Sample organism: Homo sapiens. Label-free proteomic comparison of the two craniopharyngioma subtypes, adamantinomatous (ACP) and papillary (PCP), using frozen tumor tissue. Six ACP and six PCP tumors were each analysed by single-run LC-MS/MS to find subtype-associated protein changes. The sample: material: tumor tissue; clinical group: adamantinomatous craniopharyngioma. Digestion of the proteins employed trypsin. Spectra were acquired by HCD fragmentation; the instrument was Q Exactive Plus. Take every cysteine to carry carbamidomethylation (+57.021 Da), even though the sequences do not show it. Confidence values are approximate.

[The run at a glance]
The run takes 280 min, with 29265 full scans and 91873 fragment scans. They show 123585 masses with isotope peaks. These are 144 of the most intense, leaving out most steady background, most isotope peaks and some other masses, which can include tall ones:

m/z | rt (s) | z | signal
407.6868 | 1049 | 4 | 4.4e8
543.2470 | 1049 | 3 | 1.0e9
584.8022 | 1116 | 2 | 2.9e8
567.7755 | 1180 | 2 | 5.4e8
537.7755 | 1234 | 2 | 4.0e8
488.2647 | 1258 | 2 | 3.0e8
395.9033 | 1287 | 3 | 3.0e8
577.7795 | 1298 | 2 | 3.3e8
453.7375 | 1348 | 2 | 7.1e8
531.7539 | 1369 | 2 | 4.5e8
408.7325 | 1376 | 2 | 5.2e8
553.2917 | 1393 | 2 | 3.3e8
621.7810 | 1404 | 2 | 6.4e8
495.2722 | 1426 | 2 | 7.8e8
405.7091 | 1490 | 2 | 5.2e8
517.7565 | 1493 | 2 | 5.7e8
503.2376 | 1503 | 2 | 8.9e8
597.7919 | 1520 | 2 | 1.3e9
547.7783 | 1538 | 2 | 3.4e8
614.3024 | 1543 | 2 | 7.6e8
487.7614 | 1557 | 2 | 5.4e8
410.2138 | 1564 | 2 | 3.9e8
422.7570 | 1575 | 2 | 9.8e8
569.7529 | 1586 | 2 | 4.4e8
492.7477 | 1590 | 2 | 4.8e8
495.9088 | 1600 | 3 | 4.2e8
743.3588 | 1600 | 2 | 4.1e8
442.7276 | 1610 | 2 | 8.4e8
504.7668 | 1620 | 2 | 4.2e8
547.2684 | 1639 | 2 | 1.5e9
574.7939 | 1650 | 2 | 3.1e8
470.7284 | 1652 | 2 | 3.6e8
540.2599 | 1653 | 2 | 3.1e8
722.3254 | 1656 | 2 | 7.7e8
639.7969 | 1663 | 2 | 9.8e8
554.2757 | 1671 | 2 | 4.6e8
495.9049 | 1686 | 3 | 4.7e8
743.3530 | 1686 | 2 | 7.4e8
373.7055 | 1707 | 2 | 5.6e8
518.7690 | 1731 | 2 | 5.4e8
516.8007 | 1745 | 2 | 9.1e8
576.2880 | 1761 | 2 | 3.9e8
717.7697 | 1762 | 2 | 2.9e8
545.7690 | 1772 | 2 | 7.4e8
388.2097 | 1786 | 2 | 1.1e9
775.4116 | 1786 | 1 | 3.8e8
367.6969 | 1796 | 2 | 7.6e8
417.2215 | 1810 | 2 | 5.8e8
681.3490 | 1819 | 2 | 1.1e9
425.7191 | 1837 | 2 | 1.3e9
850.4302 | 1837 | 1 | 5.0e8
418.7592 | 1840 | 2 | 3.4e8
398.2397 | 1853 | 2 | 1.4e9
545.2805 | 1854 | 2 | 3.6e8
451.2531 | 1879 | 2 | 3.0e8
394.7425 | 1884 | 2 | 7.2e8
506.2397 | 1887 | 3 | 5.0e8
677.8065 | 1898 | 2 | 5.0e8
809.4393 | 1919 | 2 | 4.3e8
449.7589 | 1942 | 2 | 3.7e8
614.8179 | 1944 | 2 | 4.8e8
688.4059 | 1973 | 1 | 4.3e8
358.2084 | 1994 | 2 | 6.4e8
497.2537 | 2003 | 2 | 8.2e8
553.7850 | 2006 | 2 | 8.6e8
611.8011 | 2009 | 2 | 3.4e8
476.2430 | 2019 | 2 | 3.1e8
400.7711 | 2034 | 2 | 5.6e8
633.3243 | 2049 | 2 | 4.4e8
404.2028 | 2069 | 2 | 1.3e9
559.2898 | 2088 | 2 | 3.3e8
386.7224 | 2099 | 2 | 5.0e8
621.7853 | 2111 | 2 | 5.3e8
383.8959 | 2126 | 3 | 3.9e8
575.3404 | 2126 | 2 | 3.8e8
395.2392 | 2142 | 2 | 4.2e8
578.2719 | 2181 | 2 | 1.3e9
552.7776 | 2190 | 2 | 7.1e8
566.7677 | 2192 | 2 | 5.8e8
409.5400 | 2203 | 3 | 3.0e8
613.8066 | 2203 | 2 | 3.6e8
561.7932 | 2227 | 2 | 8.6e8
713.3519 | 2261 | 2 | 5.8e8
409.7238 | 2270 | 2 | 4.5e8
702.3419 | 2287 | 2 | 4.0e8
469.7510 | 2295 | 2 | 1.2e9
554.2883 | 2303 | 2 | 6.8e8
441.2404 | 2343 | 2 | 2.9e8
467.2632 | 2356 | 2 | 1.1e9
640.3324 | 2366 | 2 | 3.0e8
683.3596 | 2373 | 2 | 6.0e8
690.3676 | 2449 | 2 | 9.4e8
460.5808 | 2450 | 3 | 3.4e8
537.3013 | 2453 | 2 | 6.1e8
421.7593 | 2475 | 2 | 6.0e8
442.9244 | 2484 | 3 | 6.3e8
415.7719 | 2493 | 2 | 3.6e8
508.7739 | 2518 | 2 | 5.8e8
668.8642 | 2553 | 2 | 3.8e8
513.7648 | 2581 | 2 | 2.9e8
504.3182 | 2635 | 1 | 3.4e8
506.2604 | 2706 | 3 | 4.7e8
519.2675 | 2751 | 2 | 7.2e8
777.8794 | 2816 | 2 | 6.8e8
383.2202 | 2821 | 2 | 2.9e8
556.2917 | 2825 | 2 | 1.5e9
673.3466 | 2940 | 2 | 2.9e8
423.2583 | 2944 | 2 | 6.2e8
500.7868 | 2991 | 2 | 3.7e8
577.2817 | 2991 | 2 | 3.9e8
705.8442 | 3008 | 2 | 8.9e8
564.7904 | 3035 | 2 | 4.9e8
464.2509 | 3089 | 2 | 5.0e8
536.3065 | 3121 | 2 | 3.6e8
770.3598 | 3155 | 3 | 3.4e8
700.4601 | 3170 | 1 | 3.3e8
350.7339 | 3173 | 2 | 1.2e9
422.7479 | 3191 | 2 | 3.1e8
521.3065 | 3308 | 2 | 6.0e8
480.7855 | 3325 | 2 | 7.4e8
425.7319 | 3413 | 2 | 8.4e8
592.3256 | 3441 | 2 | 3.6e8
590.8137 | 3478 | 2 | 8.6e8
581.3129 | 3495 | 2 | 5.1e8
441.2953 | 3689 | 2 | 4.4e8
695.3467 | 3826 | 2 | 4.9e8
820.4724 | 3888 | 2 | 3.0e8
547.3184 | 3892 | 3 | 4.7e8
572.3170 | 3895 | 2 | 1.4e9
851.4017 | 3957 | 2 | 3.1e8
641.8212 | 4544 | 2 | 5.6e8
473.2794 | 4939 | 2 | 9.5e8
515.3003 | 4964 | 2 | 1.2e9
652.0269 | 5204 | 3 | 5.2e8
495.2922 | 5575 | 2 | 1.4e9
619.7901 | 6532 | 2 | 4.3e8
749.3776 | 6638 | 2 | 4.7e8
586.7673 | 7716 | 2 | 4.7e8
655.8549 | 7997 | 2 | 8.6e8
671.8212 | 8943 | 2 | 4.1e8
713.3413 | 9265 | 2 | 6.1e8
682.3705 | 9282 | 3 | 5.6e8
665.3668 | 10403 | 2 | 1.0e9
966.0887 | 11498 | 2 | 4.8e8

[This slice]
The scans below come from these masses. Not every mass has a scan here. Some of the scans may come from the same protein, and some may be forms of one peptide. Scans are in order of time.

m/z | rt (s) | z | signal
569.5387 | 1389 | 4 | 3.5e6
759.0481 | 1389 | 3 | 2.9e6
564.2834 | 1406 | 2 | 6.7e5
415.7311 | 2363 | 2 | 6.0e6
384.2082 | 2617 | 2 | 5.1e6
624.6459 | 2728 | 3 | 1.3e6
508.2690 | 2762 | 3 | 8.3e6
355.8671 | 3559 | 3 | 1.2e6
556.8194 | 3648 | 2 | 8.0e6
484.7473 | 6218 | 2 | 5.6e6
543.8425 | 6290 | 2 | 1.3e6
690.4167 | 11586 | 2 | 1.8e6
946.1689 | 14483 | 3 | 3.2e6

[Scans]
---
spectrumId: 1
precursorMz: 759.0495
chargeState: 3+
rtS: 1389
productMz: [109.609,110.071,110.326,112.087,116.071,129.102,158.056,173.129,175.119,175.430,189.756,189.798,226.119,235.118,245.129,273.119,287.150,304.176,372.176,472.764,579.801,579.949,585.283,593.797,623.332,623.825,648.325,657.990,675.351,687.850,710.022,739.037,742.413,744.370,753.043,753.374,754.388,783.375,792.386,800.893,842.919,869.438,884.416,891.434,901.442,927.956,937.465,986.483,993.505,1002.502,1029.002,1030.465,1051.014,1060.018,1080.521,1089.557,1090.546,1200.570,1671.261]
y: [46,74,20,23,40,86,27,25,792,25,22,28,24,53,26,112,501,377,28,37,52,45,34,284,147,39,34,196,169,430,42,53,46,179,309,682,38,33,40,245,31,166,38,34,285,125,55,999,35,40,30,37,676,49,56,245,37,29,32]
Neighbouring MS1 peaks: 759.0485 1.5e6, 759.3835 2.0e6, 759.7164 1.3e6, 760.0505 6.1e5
Ions assigned:
175.119 → y_1
648.325 → y_6
1089.557 → y_11
623.332 → y_12(2+)
687.850 → y_13(2+)
800.893 → y_15(2+)
869.438 → y_16(2+)
986.483 → y_18(2+)
657.990 → y_18(3+)
710.022 → y_19(3+)
304.176 → b_2
675.351 → b_5
901.442 → b_7
593.797 → b_9(2+)
842.919 → b_15(2+)
993.505 → b_18(2+)
1051.014 → b_19(2+)
273.119 → y_2-NH3
792.386 → y_15-NH3(2+)
287.150 → b_2-NH3
754.388 → b_6-H2O
884.416 → b_7-NH3
585.283 → b_9-NH3(2+)
927.956 → b_17-H2O(2+)
753.043 → precursor-H2O(3+)
753.374 → precursor-NH3(3+)
235.118 → internal PH
372.176 → internal PHH
110.071 → imm(H)
112.087 → imm(R-NH3)
Sequence: FRPHHPEERPTTAAGTSLDR
P(correct): 99%
Next best: none in contention

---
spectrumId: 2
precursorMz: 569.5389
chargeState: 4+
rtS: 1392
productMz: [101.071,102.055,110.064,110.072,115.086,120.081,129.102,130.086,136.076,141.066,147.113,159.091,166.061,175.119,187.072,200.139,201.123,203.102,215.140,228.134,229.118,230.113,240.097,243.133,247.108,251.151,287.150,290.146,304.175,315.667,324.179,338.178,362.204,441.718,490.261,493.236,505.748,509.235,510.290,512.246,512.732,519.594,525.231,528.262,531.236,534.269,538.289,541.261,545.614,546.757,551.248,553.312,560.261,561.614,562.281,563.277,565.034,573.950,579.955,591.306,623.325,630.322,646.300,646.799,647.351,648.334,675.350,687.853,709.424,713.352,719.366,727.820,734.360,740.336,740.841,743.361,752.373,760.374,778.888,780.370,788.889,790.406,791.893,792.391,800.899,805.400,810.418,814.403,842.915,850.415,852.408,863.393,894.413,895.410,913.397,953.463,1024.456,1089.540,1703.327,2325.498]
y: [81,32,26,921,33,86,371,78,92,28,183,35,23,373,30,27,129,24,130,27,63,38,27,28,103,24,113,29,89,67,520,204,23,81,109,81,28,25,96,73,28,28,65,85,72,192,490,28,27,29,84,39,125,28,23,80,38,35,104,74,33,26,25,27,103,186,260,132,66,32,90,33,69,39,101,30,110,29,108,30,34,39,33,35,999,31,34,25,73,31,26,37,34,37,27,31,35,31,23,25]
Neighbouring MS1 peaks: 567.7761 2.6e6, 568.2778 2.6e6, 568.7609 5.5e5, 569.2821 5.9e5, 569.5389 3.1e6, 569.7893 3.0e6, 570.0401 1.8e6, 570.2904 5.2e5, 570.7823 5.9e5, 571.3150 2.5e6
Same neutral mass as scan 1, at another charge and at about the same time. The peaks in common include that scan's b_5, b_15(2+), y_1, y_6, y_11, y_12(2+), y_13(2+) and y_15(2+).
Ions assigned:
175.119 → y_1
290.146 → y_2
490.261 → y_4
591.306 → y_5
648.334 → y_6
719.366 → y_7
790.406 → y_8
1089.540 → y_11
623.325 → y_12(2+)
687.853 → y_13(2+)
752.373 → y_14(2+)
800.899 → y_15(2+)
534.269 → y_15(3+)
579.955 → y_16(3+)
304.175 → b_2
538.289 → b_4
675.350 → b_5
338.178 → b_5(2+)
743.361 → b_12(2+)
778.888 → b_13(2+)
519.594 → b_13(3+)
814.403 → b_14(2+)
842.915 → b_15(2+)
562.281 → b_15(3+)
630.322 → y_6-H2O
315.667 → y_6-H2O(2+)
791.893 → y_15-H2O(2+)
792.391 → y_15-NH3(2+)
287.150 → b_2-NH3
734.360 → b_12-H2O(2+)
805.400 → b_14-H2O(2+)
510.290 → a_4
647.351 → a_5
565.034 → precursor-H2O(4+)
201.123 → internal SL
203.102 → internal TT
229.118 → internal LD
230.113 → internal AGT
512.246 → internal PEER
102.055 → imm(E)
110.072 → imm(H)
120.081 → imm(F)
Sequence: FRPHHPEERPTTAAGTSLDR
P(correct): 99%
Next best: none in contention

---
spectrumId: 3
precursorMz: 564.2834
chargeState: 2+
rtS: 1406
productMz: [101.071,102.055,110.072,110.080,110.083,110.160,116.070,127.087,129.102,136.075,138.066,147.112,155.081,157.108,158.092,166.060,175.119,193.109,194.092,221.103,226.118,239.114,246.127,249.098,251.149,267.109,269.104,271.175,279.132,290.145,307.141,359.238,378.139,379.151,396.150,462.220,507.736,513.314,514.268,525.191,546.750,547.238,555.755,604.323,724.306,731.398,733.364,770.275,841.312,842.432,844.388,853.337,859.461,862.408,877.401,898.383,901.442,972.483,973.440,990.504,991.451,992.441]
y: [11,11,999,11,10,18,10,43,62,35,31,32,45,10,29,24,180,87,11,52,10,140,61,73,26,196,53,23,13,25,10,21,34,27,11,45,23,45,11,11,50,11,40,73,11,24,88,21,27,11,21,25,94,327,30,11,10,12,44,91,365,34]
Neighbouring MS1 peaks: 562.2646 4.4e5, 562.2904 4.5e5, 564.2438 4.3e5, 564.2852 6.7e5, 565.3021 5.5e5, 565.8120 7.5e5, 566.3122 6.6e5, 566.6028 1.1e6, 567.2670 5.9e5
Ions assigned:
175.119 → y_1
731.398 → y_6
859.461 → y_7
990.504 → y_8
269.104 → b_2
157.108 → y_1-H2O
158.092 → y_1-NH3
271.175 → y_2-NH3
842.432 → y_7-NH3
972.483 → y_8-H2O
379.151 → b_3-H2O
101.071 → imm(Q)
102.055 → imm(E)
110.072 → imm(H)
Sequence: HMQNSEIIR
P(correct): 70%
Next best: something else, 30%

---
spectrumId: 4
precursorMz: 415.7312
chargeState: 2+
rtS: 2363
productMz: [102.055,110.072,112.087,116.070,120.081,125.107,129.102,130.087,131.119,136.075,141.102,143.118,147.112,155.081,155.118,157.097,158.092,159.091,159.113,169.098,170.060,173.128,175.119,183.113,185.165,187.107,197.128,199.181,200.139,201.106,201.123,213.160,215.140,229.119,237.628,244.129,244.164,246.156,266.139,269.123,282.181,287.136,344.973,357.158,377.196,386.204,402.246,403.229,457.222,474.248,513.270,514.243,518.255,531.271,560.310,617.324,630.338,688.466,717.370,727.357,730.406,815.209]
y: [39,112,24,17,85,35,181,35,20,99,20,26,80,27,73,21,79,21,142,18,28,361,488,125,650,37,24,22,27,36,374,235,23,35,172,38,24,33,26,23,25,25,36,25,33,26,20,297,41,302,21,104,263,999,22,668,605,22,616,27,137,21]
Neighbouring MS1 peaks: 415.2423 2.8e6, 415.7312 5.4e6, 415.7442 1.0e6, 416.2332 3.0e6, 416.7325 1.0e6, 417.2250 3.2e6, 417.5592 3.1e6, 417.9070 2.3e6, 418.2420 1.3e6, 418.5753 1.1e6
Ions assigned:
175.119 → y_1
246.156 → y_2
377.196 → y_3
474.248 → y_4
237.628 → y_4(2+)
531.271 → y_5
266.139 → y_5(2+)
630.338 → y_6
717.370 → y_7
201.123 → b_2
158.092 → y_1-NH3
457.222 → y_4-NH3
514.243 → y_5-NH3
183.113 → b_2-H2O
282.181 → b_3-H2O
173.128 → a_2
129.102 → internal VG-CO
155.081 → internal GP
157.097 → internal VG
159.113 → internal SV-CO
169.098 → internal SV-H2O
187.107 → internal SV
244.129 → internal SVG
357.158 → internal GPMA
112.087 → imm(R-NH3)
Sequence: LSVGPMAR
P(correct): 99%
Next best: none in contention

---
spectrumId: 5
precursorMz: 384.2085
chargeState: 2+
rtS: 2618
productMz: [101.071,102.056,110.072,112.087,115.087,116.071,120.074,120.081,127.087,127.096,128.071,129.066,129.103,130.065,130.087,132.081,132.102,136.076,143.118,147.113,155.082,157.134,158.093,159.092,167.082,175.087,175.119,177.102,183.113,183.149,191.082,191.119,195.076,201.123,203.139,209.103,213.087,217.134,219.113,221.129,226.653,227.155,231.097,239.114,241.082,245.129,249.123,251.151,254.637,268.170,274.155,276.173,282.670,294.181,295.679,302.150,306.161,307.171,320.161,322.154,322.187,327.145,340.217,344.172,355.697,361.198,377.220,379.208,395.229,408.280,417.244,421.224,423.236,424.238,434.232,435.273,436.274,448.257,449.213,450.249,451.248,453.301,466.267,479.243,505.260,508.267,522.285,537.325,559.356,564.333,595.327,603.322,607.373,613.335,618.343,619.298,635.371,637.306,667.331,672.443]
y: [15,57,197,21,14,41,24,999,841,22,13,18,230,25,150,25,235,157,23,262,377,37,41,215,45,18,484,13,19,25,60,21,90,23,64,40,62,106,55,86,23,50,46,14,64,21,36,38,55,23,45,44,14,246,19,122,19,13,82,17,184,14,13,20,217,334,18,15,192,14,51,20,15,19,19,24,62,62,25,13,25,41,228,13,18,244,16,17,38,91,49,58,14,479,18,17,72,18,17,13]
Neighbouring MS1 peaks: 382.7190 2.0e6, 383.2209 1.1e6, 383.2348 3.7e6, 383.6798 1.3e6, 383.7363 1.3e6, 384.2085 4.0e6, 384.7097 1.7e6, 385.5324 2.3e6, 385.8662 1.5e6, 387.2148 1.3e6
Ions assigned:
147.113 → y_1
294.181 → y_2
395.229 → y_3
466.267 → y_4
613.335 → y_5
307.171 → y_5(2+)
355.697 → y_6(2+)
155.082 → b_2
302.150 → b_3
129.103 → y_1-H2O
130.087 → y_1-NH3
276.173 → y_2-H2O
377.220 → y_3-H2O
448.257 → y_4-H2O
595.327 → y_5-H2O
127.087 → a_2
274.155 → a_3
191.119 → internal FA-CO
217.134 → internal PF-CO
219.113 → internal FA
221.129 → internal TF-CO
245.129 → internal PF
249.123 → internal TF
320.161 → internal FAT
120.081 → imm(F)
Sequence: GPFATFK
P(correct): 99%
Next best: none in contention

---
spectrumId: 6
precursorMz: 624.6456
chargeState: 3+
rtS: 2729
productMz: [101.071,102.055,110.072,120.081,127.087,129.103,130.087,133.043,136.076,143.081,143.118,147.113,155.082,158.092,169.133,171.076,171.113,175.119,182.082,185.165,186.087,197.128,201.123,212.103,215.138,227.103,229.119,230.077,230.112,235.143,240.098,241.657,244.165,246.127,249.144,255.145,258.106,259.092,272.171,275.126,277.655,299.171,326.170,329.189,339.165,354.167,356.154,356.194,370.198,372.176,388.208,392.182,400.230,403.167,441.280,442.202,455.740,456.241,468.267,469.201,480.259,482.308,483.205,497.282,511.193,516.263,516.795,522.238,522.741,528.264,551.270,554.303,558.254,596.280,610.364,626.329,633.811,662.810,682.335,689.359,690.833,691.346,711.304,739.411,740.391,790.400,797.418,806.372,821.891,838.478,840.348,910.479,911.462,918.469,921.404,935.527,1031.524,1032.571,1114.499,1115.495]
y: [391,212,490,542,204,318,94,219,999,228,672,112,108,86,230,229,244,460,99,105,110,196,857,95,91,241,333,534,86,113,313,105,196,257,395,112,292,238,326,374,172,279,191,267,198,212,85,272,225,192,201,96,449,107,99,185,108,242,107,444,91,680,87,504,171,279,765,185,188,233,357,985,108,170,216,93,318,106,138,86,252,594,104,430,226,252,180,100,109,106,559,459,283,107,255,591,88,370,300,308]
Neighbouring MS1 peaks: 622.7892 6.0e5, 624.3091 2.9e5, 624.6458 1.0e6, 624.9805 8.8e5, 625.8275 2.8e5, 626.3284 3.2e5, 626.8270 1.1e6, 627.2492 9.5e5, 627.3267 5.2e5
Ions assigned:
175.119 → y_1
272.171 → y_2
482.308 → y_4
241.657 → y_4(2+)
610.364 → y_5
739.411 → y_6
838.478 → y_7
935.527 → y_8
468.267 → y_8(2+)
1032.571 → y_9
516.795 → y_9(2+)
275.126 → b_2
388.208 → b_3
551.270 → b_4
711.304 → b_5
356.154 → b_5(2+)
840.348 → b_6
469.201 → b_7(2+)
158.092 → y_1-NH3
255.145 → y_2-NH3
790.400 → y_13-H2O(2+)
370.198 → b_3-H2O
1115.495 → b_9-H2O
558.254 → b_9-H2O(2+)
326.170 → internal PVE
101.071 → imm(Q)
102.055 → imm(E)
110.072 → imm(H)
133.043 → imm(C(cam))
136.076 → imm(Y)
Sequence: HHLYCEPPVEQPLPR
P(correct): 99%
Next best: none in contention

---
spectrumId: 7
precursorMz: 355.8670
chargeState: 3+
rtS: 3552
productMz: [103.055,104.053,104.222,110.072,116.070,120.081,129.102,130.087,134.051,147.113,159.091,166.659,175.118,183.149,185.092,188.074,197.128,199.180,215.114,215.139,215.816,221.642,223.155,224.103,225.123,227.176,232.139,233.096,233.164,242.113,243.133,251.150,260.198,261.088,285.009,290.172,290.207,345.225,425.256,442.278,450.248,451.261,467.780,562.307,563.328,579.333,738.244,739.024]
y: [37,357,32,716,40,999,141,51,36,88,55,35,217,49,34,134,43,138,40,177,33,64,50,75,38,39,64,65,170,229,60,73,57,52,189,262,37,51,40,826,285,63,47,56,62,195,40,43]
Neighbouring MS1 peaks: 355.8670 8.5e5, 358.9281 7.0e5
Ions assigned:
175.118 → y_1
232.139 → y_2
345.225 → y_3
442.278 → y_4
221.642 → y_4(2+)
579.333 → y_5
290.172 → y_5(2+)
467.780 → y_8(2+)
261.088 → b_2
215.114 → y_2-NH3
425.256 → y_4-NH3
562.307 → y_5-NH3
233.096 → a_2
199.180 → internal LL-CO
215.139 → internal EL-CO
223.155 → internal LH-CO
225.123 → internal EL-H2O
227.176 → internal LL
243.133 → internal EL
251.150 → internal LH
104.053 → imm(M)
110.072 → imm(H)
Sequence: MELLHPLGR
P(correct): 99%
Next best: none in contention

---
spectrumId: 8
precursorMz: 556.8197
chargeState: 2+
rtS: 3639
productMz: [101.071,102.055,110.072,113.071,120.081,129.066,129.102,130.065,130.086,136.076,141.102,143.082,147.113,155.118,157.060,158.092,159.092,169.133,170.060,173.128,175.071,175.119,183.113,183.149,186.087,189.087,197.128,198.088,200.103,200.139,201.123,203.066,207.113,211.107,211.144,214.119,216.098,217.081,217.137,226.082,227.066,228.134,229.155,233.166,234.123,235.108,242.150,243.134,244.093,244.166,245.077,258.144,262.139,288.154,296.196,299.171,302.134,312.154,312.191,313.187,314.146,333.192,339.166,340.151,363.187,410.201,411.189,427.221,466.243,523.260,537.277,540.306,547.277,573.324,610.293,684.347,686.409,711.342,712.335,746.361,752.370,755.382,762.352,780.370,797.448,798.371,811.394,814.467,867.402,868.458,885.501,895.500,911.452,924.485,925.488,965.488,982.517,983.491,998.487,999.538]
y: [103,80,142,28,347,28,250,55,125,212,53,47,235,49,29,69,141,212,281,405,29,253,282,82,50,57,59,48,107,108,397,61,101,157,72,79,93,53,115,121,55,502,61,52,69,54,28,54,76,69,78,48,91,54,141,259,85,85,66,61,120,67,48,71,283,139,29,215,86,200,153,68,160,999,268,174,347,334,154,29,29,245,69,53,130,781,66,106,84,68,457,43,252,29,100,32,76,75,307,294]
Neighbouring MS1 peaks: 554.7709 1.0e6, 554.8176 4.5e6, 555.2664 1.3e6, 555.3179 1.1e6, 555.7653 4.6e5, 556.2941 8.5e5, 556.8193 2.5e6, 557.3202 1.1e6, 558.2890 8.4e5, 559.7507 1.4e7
Ions assigned:
147.113 → y_1
262.139 → y_2
363.187 → y_3
573.324 → y_5
686.409 → y_6
814.467 → y_7
885.501 → y_8
999.538 → y_9
228.134 → b_2
299.171 → b_3
129.102 → y_1-H2O
130.086 → y_1-NH3
982.517 → y_9-NH3
211.107 → b_2-NH3
410.201 → b_4-NH3
200.139 → a_2
312.191 → internal PLT
313.187 → internal AQL
314.146 → internal NAQ
427.221 → internal PLTD
101.071 → imm(Q)
Sequence: INAQLPLTDK
P(correct): 99%
Next best: none in contention

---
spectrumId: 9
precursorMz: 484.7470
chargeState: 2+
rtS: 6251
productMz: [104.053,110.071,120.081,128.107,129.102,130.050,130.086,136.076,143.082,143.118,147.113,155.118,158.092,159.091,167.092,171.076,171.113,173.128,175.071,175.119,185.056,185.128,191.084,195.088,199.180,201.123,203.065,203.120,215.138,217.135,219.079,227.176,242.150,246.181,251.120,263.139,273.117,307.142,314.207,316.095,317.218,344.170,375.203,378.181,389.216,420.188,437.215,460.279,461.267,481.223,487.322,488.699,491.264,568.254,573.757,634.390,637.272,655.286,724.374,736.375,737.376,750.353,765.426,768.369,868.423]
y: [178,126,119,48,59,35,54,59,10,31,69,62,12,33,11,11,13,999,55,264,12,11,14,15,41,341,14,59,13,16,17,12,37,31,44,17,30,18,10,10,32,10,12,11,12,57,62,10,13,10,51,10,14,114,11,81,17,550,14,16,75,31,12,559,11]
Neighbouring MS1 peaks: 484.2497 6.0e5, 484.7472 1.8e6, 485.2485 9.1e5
Ions assigned:
175.119 → y_1
437.215 → y_3
568.254 → y_4
655.286 → y_5
768.369 → y_6
201.123 → b_2
314.207 → b_3
158.092 → y_1-NH3
273.117 → y_2-NH3
420.188 → y_3-NH3
637.272 → y_5-H2O
750.353 → y_6-H2O
173.128 → a_2
191.084 → internal SM-CO
199.180 → internal II-CO
219.079 → internal SM
227.176 → internal II
104.053 → imm(M)
120.081 → imm(F)
Sequence: SIISMFDR
P(correct): 99%
Next best: none in contention

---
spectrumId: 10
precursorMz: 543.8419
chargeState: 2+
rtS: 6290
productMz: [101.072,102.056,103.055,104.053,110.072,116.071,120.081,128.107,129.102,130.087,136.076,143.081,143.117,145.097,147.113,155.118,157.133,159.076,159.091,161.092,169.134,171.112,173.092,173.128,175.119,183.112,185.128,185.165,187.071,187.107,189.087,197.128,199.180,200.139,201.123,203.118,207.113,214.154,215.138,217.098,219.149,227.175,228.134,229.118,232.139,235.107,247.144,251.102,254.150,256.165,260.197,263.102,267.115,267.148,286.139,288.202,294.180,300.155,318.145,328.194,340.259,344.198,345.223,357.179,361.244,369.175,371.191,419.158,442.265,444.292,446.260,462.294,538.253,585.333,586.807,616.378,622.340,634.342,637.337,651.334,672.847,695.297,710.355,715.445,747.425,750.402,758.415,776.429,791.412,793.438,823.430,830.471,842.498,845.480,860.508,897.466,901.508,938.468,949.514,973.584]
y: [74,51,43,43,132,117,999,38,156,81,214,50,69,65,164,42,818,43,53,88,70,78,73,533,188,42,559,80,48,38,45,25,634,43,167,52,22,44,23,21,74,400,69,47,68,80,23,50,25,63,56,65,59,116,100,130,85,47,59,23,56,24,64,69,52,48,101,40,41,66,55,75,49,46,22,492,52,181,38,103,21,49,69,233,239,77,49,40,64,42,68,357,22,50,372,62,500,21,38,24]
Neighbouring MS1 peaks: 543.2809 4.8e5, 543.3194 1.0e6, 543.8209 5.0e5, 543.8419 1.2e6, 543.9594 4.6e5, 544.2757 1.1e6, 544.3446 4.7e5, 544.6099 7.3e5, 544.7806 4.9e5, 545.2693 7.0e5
Ions assigned:
147.113 → y_1
260.197 → y_2
361.244 → y_3
462.294 → y_4
634.342 → y_6
747.425 → y_7
860.508 → y_8
973.584 → y_9
227.175 → b_2
340.259 → b_3
129.102 → y_1-H2O
130.087 → y_1-NH3
842.498 → y_8-H2O
199.180 → a_2
Sequence: IIILGDTTLK
P(correct): 99%
Next best: none in contention
Probably co-isolated: ALADVATVLGR/2 at m/z 543.32, with y_1 175.119, b_2 185.128, y_2 232.139, b_3 256.165, y_3 345.223, b_4 371.191, y_4 444.292, y_6 616.378, y_7 715.445, y_8 830.471, y_9 901.508

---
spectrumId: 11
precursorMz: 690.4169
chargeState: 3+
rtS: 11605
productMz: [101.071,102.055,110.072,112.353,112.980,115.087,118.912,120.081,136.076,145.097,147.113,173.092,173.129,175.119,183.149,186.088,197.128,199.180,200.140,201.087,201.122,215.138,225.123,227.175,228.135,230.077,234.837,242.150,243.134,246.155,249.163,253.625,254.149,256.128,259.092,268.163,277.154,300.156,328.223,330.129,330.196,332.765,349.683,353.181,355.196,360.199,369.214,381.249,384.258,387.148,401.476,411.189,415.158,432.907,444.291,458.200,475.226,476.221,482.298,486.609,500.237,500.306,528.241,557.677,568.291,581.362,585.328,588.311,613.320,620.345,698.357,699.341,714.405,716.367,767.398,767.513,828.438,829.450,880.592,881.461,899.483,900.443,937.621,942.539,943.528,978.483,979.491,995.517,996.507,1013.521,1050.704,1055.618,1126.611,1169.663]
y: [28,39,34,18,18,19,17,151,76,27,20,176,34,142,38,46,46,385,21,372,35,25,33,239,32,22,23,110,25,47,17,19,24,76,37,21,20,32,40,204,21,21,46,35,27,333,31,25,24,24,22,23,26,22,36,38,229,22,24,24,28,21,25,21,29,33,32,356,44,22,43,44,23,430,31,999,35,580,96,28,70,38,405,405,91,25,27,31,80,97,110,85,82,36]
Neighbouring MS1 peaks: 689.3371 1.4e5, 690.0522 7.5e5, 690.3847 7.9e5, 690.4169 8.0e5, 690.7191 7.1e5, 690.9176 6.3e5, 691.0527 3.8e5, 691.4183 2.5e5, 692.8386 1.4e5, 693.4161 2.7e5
Ions assigned: nothing assigned
Sequence: no confident match

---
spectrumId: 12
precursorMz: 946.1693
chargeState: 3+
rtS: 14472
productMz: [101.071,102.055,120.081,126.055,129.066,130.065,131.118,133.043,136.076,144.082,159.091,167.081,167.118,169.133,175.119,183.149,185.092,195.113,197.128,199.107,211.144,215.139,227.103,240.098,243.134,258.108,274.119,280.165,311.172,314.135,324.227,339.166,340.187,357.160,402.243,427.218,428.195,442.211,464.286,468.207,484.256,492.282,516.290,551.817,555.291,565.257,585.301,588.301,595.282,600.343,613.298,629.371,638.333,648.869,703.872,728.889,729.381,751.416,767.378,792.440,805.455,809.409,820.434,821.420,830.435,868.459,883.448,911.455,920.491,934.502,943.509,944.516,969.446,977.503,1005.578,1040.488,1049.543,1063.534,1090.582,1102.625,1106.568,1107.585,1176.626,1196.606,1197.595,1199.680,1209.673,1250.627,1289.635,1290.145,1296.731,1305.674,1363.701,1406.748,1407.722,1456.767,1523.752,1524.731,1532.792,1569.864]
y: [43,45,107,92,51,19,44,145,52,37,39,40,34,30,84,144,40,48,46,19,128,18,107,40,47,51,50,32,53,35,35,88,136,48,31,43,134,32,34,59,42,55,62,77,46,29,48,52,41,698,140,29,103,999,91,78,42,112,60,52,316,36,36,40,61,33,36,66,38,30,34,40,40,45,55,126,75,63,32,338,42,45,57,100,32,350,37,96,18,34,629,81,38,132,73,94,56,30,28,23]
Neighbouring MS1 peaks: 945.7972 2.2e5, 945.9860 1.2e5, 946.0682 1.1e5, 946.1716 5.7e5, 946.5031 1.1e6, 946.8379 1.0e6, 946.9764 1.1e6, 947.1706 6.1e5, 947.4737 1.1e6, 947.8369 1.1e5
Ions assigned:
821.420 → y_7
934.502 → y_8
1063.534 → y_9
1176.626 → y_10
1305.674 → y_11
1532.792 → y_13
588.301 → b_10(2+)
830.435 → b_14(2+)
1106.568 → b_19-H2O(2+)
101.071 → imm(Q)
102.055 → imm(E)
120.081 → imm(F)
Sequence: SEVTDLRRAFQNLEIELQSQLAM(ox)K selected as M+1
P(correct): 35%
Next best: something else, 65%

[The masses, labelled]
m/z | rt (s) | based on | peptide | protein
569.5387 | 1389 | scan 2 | FRPHHPEERPTTAAGTSLDR | GPC4
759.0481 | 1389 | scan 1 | FRPHHPEERPTTAAGTSLDR | GPC4
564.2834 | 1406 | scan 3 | HMQNSEIIR (uncertain) | STAG2, if the peptide is right
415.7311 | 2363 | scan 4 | LSVGPMAR | FAAH
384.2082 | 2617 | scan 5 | GPFATFK | WDR82
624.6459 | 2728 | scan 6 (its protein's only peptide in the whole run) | HHLYCEPPVEQPLPR | PLXNB1 (rests on one peptide)
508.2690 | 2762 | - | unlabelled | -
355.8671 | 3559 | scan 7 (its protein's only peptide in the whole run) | MELLHPLGR | MCEE (rests on one peptide)
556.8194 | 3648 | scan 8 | INAQLPLTDK | DCAKD
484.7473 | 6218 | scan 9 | SIISMFDR | PDCD6
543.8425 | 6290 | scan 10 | IIILGDTTLK | RAB7B
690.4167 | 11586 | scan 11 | unlabelled | -
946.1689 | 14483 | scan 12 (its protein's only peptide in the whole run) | SEVTDLRRAFQNLEIELQSQLAM(ox)K selected as M+1 (only a guess) | KRT12 (or a close relative), if the peptide is right (rests on one peptide)